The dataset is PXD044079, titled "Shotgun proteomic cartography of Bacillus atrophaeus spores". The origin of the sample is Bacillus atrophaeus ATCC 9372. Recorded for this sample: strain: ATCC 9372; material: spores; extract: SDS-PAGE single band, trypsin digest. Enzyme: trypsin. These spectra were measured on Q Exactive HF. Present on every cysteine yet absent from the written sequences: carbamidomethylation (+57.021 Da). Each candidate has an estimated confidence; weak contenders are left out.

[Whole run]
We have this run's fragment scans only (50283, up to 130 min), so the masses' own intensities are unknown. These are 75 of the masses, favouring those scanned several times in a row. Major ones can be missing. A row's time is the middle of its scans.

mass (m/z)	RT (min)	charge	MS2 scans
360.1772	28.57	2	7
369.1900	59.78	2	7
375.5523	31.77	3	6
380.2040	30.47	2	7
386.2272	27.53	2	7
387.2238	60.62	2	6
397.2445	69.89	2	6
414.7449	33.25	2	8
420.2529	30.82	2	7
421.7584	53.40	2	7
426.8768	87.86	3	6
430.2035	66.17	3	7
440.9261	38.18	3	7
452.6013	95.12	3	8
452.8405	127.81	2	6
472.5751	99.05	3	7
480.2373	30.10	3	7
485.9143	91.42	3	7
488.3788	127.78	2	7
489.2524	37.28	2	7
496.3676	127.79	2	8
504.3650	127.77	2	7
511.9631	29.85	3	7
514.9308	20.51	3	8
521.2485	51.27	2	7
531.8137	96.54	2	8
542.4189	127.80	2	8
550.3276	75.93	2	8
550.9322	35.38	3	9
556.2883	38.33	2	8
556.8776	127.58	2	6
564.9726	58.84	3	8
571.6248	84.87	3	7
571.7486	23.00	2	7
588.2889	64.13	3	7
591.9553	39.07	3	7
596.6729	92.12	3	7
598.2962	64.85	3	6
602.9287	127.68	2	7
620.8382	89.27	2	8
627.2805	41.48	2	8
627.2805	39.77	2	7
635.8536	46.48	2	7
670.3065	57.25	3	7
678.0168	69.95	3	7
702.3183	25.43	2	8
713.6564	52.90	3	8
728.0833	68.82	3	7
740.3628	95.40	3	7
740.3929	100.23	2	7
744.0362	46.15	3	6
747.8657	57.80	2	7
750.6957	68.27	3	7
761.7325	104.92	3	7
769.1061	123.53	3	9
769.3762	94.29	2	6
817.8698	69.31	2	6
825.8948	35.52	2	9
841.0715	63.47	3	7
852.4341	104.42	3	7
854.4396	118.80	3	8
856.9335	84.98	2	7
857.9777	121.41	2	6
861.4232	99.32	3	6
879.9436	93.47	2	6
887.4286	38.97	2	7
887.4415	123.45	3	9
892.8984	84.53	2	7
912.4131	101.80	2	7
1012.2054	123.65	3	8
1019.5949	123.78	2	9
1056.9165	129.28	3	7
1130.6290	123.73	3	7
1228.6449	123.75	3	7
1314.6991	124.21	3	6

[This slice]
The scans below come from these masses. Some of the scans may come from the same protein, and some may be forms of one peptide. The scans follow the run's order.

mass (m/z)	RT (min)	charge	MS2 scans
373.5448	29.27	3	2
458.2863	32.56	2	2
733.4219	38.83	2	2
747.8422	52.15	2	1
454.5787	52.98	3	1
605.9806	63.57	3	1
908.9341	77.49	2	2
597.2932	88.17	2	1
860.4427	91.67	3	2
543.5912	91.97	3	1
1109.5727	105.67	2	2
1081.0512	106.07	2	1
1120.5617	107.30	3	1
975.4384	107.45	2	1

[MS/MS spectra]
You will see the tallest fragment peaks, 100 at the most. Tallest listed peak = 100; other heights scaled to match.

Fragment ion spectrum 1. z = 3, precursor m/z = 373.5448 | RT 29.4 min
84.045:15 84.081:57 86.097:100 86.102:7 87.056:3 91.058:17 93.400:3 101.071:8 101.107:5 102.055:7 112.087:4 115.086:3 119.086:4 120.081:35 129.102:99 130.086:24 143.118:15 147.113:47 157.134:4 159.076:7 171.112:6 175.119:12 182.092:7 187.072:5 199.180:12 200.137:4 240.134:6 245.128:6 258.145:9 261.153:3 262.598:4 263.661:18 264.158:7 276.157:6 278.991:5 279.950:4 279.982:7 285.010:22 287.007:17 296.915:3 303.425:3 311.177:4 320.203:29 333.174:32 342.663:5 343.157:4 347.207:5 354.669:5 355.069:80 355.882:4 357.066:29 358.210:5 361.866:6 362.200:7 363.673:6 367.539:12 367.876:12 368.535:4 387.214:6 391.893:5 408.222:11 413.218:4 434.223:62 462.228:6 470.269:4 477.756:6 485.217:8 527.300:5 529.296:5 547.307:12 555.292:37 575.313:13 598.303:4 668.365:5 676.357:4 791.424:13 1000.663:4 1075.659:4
Peak assignments: 84.05 [imm. E-H2O], 84.08 [imm. K-NH3], 86.10 [imm. L/I], 101.07 [a1], 101.11 [imm. K], 102.06 [imm. E], 120.08 [imm. F], 129.10 [y1-H2O], 130.09 [y1-NH3], 147.11 [y1], 159.08 [internal TG], 182.09 [b2-H2O], 187.07 [internal GE], 200.14 [internal AK], 245.13 [internal PF], 258.15 [y2-H2O], 276.16 [y2], 311.18 [b3-NH3], 333.17 [y3], 358.21 [internal PFL], 367.54 [prec-H2O+++], 367.88 [prec-H2O+++ M+1], 387.21 [y7-H2O++], 408.22 [b4-NH3], 434.22 [y4], 477.76 [b9-H2O++], 529.30 [y5-H2O], 547.31 [y5], 555.29 [b5-NH3], 668.37 [b6-NH3], 676.36 [y6-H2O], 791.42 [y7]
Plausible peptides:
  QAKPFLTGEK, 99%
From: Bifunctional protein GlmU (glmU, A0ABM5M3B8)

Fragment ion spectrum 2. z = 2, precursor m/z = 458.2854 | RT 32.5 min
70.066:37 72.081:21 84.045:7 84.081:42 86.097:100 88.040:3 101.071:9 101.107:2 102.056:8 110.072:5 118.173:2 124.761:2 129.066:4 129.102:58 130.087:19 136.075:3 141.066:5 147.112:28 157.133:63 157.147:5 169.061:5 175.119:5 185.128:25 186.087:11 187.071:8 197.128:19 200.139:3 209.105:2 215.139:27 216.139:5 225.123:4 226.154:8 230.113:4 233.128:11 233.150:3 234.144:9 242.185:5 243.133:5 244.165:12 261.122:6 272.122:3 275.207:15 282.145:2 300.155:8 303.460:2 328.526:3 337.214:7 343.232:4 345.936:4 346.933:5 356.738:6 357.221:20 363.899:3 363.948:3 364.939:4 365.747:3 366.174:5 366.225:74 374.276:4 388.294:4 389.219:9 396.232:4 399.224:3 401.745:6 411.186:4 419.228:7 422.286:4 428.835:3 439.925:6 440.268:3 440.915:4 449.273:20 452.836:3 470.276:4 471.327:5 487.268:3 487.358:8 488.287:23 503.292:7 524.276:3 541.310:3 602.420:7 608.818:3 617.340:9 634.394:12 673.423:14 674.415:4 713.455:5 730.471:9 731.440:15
Peak assignments: 70.07 [imm. P], 72.08 [imm. V], 84.08 [imm. K-NH3], 86.10 [imm. L/I], 101.11 [imm. K], 129.10 [y1-H2O], 130.09 [y1-NH3], 136.08 [imm. Y], 147.11 [y1], 157.13 [a2], 185.13 [b2], 197.13 [internal VP], 226.15 [y2-H2O], 233.13 [internal PY-CO], 244.17 [y2], 261.12 [internal PY], 343.23 [y3], 366.23 [y6++], 389.22 [internal PYK], 401.75 [y7++], 449.27 [prec-H2O++], 471.33 [y4], 488.29 [internal PYKV], 634.39 [y5], 731.44 [y6]
Plausible peptides:
  LAPYKVPK, 99%
From: Long-chain-fatty-acid--CoA ligase (BATR1942_12040, A0ABM5M014)

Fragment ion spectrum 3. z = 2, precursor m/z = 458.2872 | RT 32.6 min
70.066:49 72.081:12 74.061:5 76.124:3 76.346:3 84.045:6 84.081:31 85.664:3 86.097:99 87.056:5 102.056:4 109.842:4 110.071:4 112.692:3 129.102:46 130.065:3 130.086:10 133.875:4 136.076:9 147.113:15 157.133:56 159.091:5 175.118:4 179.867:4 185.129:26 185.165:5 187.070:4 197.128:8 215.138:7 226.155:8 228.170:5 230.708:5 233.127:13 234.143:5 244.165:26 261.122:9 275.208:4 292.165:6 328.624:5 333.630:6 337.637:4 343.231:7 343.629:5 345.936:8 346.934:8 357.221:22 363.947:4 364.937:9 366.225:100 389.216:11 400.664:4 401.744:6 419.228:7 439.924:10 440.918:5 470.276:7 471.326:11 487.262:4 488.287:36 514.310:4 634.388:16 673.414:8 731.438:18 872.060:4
The same precursor as scan 2 and at about the same time. Shared peaks include that scan's y1, y2, y3, y4, y5, y6, y6++ and y7++.
Peak assignments: 70.07 [imm. P], 72.08 [imm. V], 84.08 [imm. K-NH3], 86.10 [imm. L/I], 129.10 [y1-H2O], 130.09 [y1-NH3], 136.08 [imm. Y], 147.11 [y1], 157.13 [a2], 185.13 [b2], 197.13 [internal VP], 226.16 [y2-H2O], 228.17 [internal KV], 233.13 [internal PY-CO], 244.17 [y2], 261.12 [internal PY], 292.17 [internal YK], 343.23 [y3], 366.23 [y6++], 389.22 [internal PYK], 401.74 [y7++], 471.33 [y4], 488.29 [internal PYKV], 634.39 [y5], 731.44 [y6]
Plausible peptides:
  LAPYKVPK, 99%
From: Long-chain-fatty-acid--CoA ligase (BATR1942_12040, A0ABM5M014)

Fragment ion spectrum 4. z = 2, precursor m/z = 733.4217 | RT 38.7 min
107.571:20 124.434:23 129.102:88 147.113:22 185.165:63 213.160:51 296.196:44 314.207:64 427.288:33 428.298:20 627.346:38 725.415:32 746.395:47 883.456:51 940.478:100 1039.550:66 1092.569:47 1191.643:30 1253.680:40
Peak assignments: 129.10 [y1-H2O], 147.11 [y1], 185.17 [a2], 213.16 [b2], 296.20 [b3-H2O], 314.21 [b3], 427.29 [b4], 627.35 [y12++], 746.40 [y7], 883.46 [y8], 940.48 [y9], 1039.55 [y10], 1092.57 [b11], 1191.64 [b12], 1253.68 [y12]
Plausible peptides:
  LVTIVGHGAEDVKK, 99%
From: Bifunctional protein GlmU (glmU, A0ABM5M3B8)

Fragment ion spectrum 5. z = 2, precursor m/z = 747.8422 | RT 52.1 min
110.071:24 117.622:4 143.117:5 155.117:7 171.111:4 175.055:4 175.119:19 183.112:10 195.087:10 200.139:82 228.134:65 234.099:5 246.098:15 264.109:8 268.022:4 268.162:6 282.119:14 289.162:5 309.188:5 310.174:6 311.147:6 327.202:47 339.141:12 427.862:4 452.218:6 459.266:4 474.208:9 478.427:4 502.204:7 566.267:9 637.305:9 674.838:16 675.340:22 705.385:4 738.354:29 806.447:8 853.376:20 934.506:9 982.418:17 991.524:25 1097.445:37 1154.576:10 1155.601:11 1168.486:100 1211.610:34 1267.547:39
Peak assignments: 143.12 [internal VA-CO], 171.11 [internal VA], 175.12 [y1], 200.14 [a2], 228.13 [b2], 289.16 [y2], 309.19 [b3-H2O], 310.17 [b3-NH3], 327.20 [b3], 452.22 [y3], 566.27 [y4], 637.31 [y5], 738.35 [y6], 853.38 [y7], 982.42 [y8], 1097.45 [y9], 1168.49 [y10], 1267.55 [y11]
Plausible peptides:
  NLVADEDTANYNR, 99%
From: Long-chain-fatty-acid--CoA ligase (BATR1942_12040, A0ABM5M014)
Apparently also in the isolation window: GSHGYGQTFVNAVR (2+), giving 282.12 [b3], 339.14 [b4], 459.27 [y4], 502.20 [b5], 806.45 [y7], 934.51 [y8], 991.52 [y9], 1211.61 [y11]

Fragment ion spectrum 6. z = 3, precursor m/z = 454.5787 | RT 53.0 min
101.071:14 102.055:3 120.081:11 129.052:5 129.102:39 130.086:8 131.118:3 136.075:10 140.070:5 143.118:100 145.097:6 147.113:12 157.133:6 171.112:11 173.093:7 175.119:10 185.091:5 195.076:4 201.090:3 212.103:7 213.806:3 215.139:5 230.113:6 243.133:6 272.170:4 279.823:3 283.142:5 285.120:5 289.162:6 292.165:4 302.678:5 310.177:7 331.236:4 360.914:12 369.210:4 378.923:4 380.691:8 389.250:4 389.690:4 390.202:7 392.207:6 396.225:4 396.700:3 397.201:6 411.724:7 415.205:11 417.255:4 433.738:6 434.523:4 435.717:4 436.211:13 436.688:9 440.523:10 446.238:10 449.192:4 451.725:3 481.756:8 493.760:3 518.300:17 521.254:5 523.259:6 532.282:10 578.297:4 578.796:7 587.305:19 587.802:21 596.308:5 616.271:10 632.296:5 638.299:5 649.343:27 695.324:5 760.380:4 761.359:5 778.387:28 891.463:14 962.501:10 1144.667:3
Peak assignments: 101.07 [imm. Q], 102.06 [imm. E], 129.10 [y1-H2O], 130.09 [y1-NH3], 143.12 [a2], 145.10 [internal TA-CO], 147.11 [y1], 171.11 [b2], 173.09 [internal TA], 212.10 [internal QT-H2O], 215.14 [internal LE-CO], 230.11 [internal QT], 243.13 [internal LE], 380.69 [y6-H2O++], 389.69 [y6++], 417.26 [y3], 446.24 [y7++], 481.76 [y8++], 518.30 [y4], 532.28 [y9++], 587.31 [y10-H2O++], 587.80 [y10-NH3++], 596.31 [y10++], 649.34 [y5], 760.38 [y6-H2O], 761.36 [y6-NH3], 778.39 [y6], 891.46 [y7], 962.50 [y8]
Plausible peptides:
  GIQTALEMTNRK, 99%
From: Component of the piezosome (Stressosome) positive regulation of sigma(B) activity in response to salt and heat stress (BATR1942_21075, A0ABM5M4L6)

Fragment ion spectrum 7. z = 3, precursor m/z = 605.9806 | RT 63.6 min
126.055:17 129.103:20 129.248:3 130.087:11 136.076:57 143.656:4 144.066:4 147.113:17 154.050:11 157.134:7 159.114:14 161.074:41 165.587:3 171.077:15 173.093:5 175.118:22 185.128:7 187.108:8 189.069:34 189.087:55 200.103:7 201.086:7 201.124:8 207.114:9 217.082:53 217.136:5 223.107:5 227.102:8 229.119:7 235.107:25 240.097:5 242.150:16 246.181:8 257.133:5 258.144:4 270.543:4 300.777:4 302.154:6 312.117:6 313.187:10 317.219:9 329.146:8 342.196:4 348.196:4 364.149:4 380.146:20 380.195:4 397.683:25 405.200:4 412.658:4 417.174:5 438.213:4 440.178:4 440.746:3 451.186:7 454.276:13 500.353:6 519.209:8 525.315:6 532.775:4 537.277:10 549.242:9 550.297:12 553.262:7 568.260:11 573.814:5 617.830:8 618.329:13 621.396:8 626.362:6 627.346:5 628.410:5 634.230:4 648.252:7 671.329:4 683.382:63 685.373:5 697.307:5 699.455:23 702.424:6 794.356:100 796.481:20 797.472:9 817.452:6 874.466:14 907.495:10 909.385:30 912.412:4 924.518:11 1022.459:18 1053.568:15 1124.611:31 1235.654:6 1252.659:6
Peak assignments: 129.10 [y1-H2O], 130.09 [y1-NH3], 136.08 [imm. Y], 147.11 [y1], 159.11 [y3++], 189.09 [a2], 217.08 [b2], 246.18 [y2], 313.19 [internal ALQ], 317.22 [y3], 329.15 [internal QAE], 342.20 [y7++], 364.15 [internal EYA], 380.15 [b3], 451.19 [b4], 454.28 [y4], 525.32 [y5], 617.83 [y12-H2O++], 618.33 [y12-NH3++], 626.36 [y6], 683.38 [y7], 907.50 [y9-NH3], 924.52 [y9], 1053.57 [y10], 1124.61 [y11], 1235.65 [y12-NH3], 1252.66 [y12]
Plausible peptides:
  SEYALQAEQLGTAHAVK, 99%
From: Bifunctional protein GlmU (glmU, A0ABM5M3B8)
Apparently also in the isolation window: GMLDPEYEEK (2+), giving 189.07 [b2], 302.15 [b3], 405.20 [y3], 568.26 [y4], 697.31 [y5], 794.36 [y6], 909.39 [y7]

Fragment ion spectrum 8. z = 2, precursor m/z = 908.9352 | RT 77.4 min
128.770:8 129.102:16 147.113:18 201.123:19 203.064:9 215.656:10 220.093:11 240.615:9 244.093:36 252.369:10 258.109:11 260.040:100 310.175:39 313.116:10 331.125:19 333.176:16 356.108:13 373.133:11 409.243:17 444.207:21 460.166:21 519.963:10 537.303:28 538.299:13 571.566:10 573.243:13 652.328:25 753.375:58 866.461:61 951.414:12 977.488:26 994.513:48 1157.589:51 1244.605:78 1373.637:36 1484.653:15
Peak assignments: 129.10 [y1-H2O], 147.11 [y1], 201.12 [b2], 203.06 [internal SD], 244.09 [internal DQ], 258.11 [internal QE], 310.18 [y2], 313.12 [internal SDQ-H2O], 331.13 [internal SDQ], 373.13 [internal DQE], 409.24 [y3], 444.21 [b4], 460.17 [internal SDQE], 537.30 [y4], 573.24 [b5], 652.33 [y5], 753.38 [y6], 866.46 [y7], 951.41 [b8], 977.49 [y8-NH3], 994.51 [y8], 1157.59 [y9], 1244.61 [y10], 1373.64 [y11]
Plausible peptides:
  LSDQESYQLTDQVYK, 99%
From: Component of the piezosome (Stressosome) positive regulation of sigma(B) activity in response to salt and heat stress (BATR1942_21075, A0ABM5M4L6)

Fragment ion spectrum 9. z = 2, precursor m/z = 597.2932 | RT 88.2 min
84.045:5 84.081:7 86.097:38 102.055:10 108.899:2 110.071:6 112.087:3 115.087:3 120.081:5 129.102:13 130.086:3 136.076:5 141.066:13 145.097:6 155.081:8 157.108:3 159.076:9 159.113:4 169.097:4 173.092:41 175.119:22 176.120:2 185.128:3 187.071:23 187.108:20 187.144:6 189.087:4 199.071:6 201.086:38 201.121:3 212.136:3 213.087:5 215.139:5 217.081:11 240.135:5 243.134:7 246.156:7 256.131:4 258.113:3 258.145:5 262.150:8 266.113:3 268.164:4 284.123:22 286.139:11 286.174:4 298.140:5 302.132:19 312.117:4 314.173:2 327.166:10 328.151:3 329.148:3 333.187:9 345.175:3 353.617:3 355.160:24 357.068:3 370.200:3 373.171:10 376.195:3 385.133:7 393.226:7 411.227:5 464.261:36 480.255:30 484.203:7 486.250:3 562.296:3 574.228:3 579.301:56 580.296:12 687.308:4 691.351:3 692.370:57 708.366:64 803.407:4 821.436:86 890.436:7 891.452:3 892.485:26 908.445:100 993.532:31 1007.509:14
Peak assignments: 84.05 [imm. E-H2O], 86.10 [imm. L/I], 102.06 [imm. E], 112.09 [imm. R-NH3], 120.08 [imm. F], 157.11 [y1-H2O], 159.08 [a2], 175.12 [y1], 187.07 [b2], 246.16 [y2], 258.15 [a3], 286.14 [b3], 345.18 [a4], 355.16 [b4-H2O], 373.17 [b4], 376.20 [y3-NH3], 393.23 [y3], 464.26 [y4], 484.20 [b5-H2O], 692.37 [y6], 803.41 [y7-H2O], 890.44 [y8-H2O], 908.45 [y8], 1007.51 [y9]
Plausible peptides:
  ADVSELDAFAR, 99%
From: Long-chain-fatty-acid--CoA ligase (BATR1942_12040, A0ABM5M014)
Apparently also in the isolation window: AETALEVFASR (2+), giving 201.09 [b2], 262.15 [y2], 302.13 [b3], 333.19 [y3], 480.26 [y4], 708.37 [y6], 892.49 [y8], 993.53 [y9]

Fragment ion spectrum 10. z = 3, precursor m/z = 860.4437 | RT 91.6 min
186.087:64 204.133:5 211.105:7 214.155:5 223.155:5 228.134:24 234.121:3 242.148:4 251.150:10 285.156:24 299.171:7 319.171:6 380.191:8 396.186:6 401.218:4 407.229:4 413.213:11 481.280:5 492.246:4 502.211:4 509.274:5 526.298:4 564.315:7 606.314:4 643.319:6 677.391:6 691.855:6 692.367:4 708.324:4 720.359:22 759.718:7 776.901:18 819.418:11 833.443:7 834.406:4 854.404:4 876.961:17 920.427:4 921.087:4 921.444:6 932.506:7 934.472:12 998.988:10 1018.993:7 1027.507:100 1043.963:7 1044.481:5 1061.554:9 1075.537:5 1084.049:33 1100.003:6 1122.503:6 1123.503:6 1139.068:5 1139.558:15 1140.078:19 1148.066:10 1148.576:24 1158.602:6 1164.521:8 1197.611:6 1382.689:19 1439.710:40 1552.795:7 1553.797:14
Peak assignments: 186.09 [b2], 214.16 [internal QI-CO], 228.13 [internal QV], 242.15 [internal QI], 285.16 [b3], 299.17 [internal QIG], 319.17 [y3], 396.19 [b4-NH3], 401.22 [y8-H2O++], 413.21 [b4], 509.27 [b5-NH3], 526.30 [b5], 606.31 [y6], 643.32 [y12++], 691.86 [y13++], 720.36 [y7], 776.90 [y15++], 819.42 [y8], 833.44 [y16++], 876.96 [y17++], 932.51 [y9], 934.47 [y18++], 998.99 [y19++], 1018.99 [y20-NH3++], 1027.51 [b10], 1061.55 [y10], 1075.54 [y21-NH3++], 1084.05 [y21++], 1139.07 [y22-H2O++], 1139.56 [y22-NH3++], 1148.07 [y22++], 1148.58 [y11], 1197.61 [b12], 1382.69 [y13], 1439.71 [y14], 1552.80 [y15]
Plausible peptides:
  GQVQIGEDSIIGPHSEIVNSSIGSR, 99%
From: Bifunctional protein GlmU (glmU, A0ABM5M3B8)

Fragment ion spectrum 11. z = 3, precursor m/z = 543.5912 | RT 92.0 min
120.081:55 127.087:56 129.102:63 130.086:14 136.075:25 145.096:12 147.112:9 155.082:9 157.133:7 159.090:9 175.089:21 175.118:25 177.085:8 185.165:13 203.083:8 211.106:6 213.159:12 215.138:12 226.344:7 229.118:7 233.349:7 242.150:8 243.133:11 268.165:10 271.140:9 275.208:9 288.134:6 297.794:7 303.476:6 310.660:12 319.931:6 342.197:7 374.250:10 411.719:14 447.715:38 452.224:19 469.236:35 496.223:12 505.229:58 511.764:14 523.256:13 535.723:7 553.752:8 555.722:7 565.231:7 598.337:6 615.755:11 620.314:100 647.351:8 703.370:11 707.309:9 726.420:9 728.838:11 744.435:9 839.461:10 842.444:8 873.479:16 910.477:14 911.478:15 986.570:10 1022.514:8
Peak assignments: 136.08 [imm. Y], 145.10 [a2], 155.08 [b2-H2O], 175.12 [y1], 242.15 [internal AVA], 268.17 [b3-H2O], 310.66 [y6++], 452.22 [y4], 523.26 [y5], 565.23 [y11++], 615.76 [y12++], 620.31 [y6], 728.84 [y14++]
Plausible peptides:
  ATILTAVADDPAGYGR plus a calcium ion in place of two protons (+37.947 Da), site not determined, 40%
From: Bifunctional protein GlmU (glmU, A0ABM5M3B8), if the peptide is right

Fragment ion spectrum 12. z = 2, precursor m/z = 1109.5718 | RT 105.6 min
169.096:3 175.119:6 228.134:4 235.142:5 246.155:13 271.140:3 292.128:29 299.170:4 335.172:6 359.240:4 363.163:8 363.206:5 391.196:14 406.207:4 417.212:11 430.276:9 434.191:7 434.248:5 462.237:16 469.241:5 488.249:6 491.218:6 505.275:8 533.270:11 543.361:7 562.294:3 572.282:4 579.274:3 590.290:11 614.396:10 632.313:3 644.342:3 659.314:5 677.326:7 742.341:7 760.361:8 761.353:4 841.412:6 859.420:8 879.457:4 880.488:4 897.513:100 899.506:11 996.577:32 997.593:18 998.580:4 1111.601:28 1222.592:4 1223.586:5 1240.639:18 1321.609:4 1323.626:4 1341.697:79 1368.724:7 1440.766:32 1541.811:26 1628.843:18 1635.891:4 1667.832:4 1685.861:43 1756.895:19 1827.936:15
Peak assignments: 175.12 [y1], 246.16 [y2], 292.13 [b3], 299.17 [internal VAAG], 359.24 [y3], 391.20 [b4], 430.28 [y4], 462.24 [b5], 505.28 [a6], 533.27 [b6], 543.36 [y5], 562.29 [a7], 572.28 [b7-H2O], 590.29 [b7], 614.40 [y6], 659.31 [b8-H2O], 677.33 [b8], 760.36 [b9-H2O], 859.42 [b10-H2O], 880.49 [y9-NH3], 897.51 [y9], 996.58 [y10], 1111.60 [y11], 1240.64 [y12], 1341.70 [y13], 1440.77 [y14], 1541.81 [y15], 1628.84 [y16], 1685.86 [y17], 1756.90 [y18], 1827.94 [y19]
Plausible peptides:
  GAYVAAGSTVTEDVPGEALAIAR, 99%
From: Bifunctional protein GlmU (glmU, A0ABM5M3B8)

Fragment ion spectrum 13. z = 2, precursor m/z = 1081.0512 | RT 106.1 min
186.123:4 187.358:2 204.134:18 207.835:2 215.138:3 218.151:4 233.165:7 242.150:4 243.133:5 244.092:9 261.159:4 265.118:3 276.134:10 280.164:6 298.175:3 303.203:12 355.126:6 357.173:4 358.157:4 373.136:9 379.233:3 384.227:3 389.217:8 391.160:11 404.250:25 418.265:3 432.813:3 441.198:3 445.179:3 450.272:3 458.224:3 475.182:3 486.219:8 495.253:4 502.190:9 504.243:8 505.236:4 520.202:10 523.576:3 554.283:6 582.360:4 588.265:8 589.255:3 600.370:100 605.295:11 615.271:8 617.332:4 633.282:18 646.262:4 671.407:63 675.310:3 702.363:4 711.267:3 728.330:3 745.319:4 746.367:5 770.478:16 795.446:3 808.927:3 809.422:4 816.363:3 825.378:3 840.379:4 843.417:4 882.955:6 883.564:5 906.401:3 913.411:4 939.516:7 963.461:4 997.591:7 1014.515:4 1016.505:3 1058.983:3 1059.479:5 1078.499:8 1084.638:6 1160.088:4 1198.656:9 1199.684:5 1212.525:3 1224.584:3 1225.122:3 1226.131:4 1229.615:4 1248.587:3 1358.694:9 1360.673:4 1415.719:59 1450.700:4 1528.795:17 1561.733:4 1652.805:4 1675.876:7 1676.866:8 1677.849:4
Peak assignments: 186.12 [y2-H2O], 204.13 [y2], 215.14 [a2], 233.17 [internal FI-CO], 243.13 [b2], 244.09 [internal DGA], 261.16 [internal FI], 276.13 [internal GAF], 280.16 [internal PVT-H2O], 298.18 [internal PVT], 303.20 [y3], 358.16 [b3], 373.14 [internal EDGA], 389.22 [internal GAFI], 391.16 [internal DGAF], 404.25 [y4], 458.22 [a5], 486.22 [b5], 582.36 [y6-H2O], 600.37 [y6], 605.30 [a6], 615.27 [b6-H2O], 633.28 [b6], 671.41 [y7], 746.37 [b7], 770.48 [y8], 883.56 [y9], 997.59 [y10], 1084.64 [y11], 1198.66 [y12], 1358.69 [y13], 1415.72 [y14], 1528.80 [y15], 1561.73 [b15], 1675.88 [y16], 1676.87 [y16 M+1]
Plausible peptides:
  IEDGAFIGCNSNLVAPVTVGK, 99%
From: Bifunctional protein GlmU (glmU, A0ABM5M3B8)

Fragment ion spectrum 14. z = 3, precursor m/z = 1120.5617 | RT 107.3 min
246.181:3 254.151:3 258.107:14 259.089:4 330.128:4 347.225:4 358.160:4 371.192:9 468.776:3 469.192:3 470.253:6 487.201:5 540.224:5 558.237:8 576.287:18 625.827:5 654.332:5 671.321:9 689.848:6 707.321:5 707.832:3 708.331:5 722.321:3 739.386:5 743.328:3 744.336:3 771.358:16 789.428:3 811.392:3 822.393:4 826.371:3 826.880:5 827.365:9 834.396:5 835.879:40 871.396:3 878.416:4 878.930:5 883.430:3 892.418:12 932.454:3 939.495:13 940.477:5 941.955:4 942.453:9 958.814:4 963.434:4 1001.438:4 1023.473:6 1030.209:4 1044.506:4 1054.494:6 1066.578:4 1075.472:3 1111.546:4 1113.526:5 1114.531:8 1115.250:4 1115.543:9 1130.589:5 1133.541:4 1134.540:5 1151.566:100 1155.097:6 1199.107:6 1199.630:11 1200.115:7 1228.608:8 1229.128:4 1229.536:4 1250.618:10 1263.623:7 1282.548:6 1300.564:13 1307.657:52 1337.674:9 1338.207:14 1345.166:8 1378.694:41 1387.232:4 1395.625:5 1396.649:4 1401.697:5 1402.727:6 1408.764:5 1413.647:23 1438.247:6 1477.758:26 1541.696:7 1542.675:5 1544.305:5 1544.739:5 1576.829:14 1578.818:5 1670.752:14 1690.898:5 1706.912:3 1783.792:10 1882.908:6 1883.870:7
Peak assignments: 246.18 [y2], 254.15 [internal GVP], 258.11 [internal QE], 330.13 [internal EEA], 347.23 [y3], 358.16 [b3], 371.19 [internal IQE], 469.19 [b4-H2O], 470.25 [y8++], 487.20 [b4], 540.22 [b5-H2O], 558.24 [b5], 576.29 [y10++], 625.83 [y11++], 654.33 [y12++], 671.32 [b6], 689.85 [y13++], 707.32 [b12++], 739.39 [y14++], 771.36 [b13++], 826.88 [b14-H2O++], 827.37 [b14-NH3++], 834.40 [b7], 835.88 [b14++], 883.43 [b15-H2O++], 892.42 [b15++], 939.50 [y8], 941.96 [b16++], 942.45 [b16++ M+1], 963.43 [b8], 1130.59 [y21++], 1133.54 [y10-H2O], 1134.54 [y10-NH3], 1151.57 [y10], 1199.11 [y22++], 1229.54 [b10], 1250.62 [y11], 1263.62 [y23++], 1282.55 [b11-H2O], 1300.56 [b11], 1307.66 [y12], 1345.17 [y24++], 1378.69 [y13], 1395.63 [b12-H2O], 1401.70 [y25++], 1413.65 [b12], 1477.76 [y14], 1541.70 [b13], 1576.83 [y15], 1670.75 [b14], 1882.91 [b16]
Plausible peptides:
  EVEEALYEHEAIQEIVVAGVPDSYRGETVK, 99%
From: Long-chain-fatty-acid--CoA ligase (BATR1942_12040, A0ABM5M014)

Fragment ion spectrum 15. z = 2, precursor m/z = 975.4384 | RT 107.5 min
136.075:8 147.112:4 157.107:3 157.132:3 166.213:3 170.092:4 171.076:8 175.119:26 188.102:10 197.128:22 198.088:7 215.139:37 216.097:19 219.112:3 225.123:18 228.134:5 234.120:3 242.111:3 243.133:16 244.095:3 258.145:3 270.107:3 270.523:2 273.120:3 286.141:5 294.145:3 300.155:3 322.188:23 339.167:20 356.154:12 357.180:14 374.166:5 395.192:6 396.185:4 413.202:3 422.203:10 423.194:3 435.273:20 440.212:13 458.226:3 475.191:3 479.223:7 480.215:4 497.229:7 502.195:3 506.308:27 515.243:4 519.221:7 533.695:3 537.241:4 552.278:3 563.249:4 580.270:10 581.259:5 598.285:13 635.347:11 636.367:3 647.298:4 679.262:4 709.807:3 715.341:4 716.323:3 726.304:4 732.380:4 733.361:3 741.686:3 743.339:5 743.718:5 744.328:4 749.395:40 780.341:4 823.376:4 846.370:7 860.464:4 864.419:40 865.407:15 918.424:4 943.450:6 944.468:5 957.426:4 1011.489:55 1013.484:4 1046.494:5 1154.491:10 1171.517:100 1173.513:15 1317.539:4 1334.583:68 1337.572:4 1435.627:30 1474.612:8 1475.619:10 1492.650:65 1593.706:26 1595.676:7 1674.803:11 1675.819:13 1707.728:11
Peak assignments: 136.08 [imm. Y], 157.11 [y1-H2O], 175.12 [y1], 188.10 [internal NT-CO], 198.09 [internal NT-H2O], 215.14 [a2], 216.10 [internal NT], 225.12 [b2-H2O], 228.13 [internal IN], 243.13 [b2], 244.10 [internal NE], 273.12 [internal NTG], 322.19 [y2], 339.17 [b3-H2O], 357.18 [b3], 374.17 [internal NTGT], 435.27 [y3], 440.21 [b4-H2O], 458.23 [b4], 497.23 [b5-H2O], 506.31 [y4], 515.24 [b5], 598.29 [b6-H2O], 635.35 [y5], 709.81 [y11-NH3++], 749.40 [y6], 864.42 [y7], 1011.49 [y8], 1154.49 [y9-NH3], 1171.52 [y9], 1317.54 [y10-NH3], 1334.58 [y10], 1435.63 [y11], 1475.62 [y12-NH3], 1492.65 [y12], 1593.71 [y13], 1707.73 [y14]
Plausible peptides:
  EINTGTYCFDNEALFR, 99%
From: Bifunctional protein GlmU (glmU, A0ABM5M3B8)

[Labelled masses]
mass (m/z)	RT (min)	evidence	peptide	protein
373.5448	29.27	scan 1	QAKPFLTGEK	glmU
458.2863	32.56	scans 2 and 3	LAPYKVPK	Long-chain-fatty-acid--CoA ligase (A0ABM5M014)
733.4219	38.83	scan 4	LVTIVGHGAEDVKK	glmU
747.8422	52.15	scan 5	NLVADEDTANYNR	Long-chain-fatty-acid--CoA ligase (A0ABM5M014)
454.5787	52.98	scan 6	GIQTALEMTNRK	Component of the piezosome (Stressosome) positive regulation of sigma(B) activity in response to salt and heat stress (A0ABM5M4L6)
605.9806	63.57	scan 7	SEYALQAEQLGTAHAVK	glmU
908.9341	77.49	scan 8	LSDQESYQLTDQVYK	Component of the piezosome (Stressosome) positive regulation of sigma(B) activity in response to salt and heat stress (A0ABM5M4L6)
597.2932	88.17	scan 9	ADVSELDAFAR	Long-chain-fatty-acid--CoA ligase (A0ABM5M014)
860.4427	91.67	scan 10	GQVQIGEDSIIGPHSEIVNSSIGSR	glmU
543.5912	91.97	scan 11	ATILTAVADDPAGYGR plus a calcium ion in place of two protons (+37.947 Da), site not determined (only a guess)	glmU, if the peptide is right
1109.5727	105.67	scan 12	GAYVAAGSTVTEDVPGEALAIAR	glmU
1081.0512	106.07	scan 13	IEDGAFIGCNSNLVAPVTVGK	glmU
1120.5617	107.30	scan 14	EVEEALYEHEAIQEIVVAGVPDSYRGETVK	Long-chain-fatty-acid--CoA ligase (A0ABM5M014)
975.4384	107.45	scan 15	EINTGTYCFDNEALFR	glmU

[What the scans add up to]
- Scans 1, 4, 7, 10, 12, 13 and 15: 7 peptides of Bifunctional protein GlmU (glmU, A0ABM5M3B8). These scans cover residues 49-62, 68-94, 168-183, 283-307 and 397-440 of its 458 residues. Scan 11 may belong here too.
- Scans 2, 3, 5, 9 and 14: 4 peptides of Long-chain-fatty-acid--CoA ligase (BATR1942_12040, A0ABM5M014). These scans cover residues 468-497, 508-518, 521-528 and 548-560 of its 562 residues.
- Scans 6 and 8: 2 peptides of Component of the piezosome (Stressosome) positive regulation of sigma(B) activity in response to salt and heat stress (BATR1942_21075, A0ABM5M4L6). These scans cover residues 28-42 and 255-266 of its 272 residues.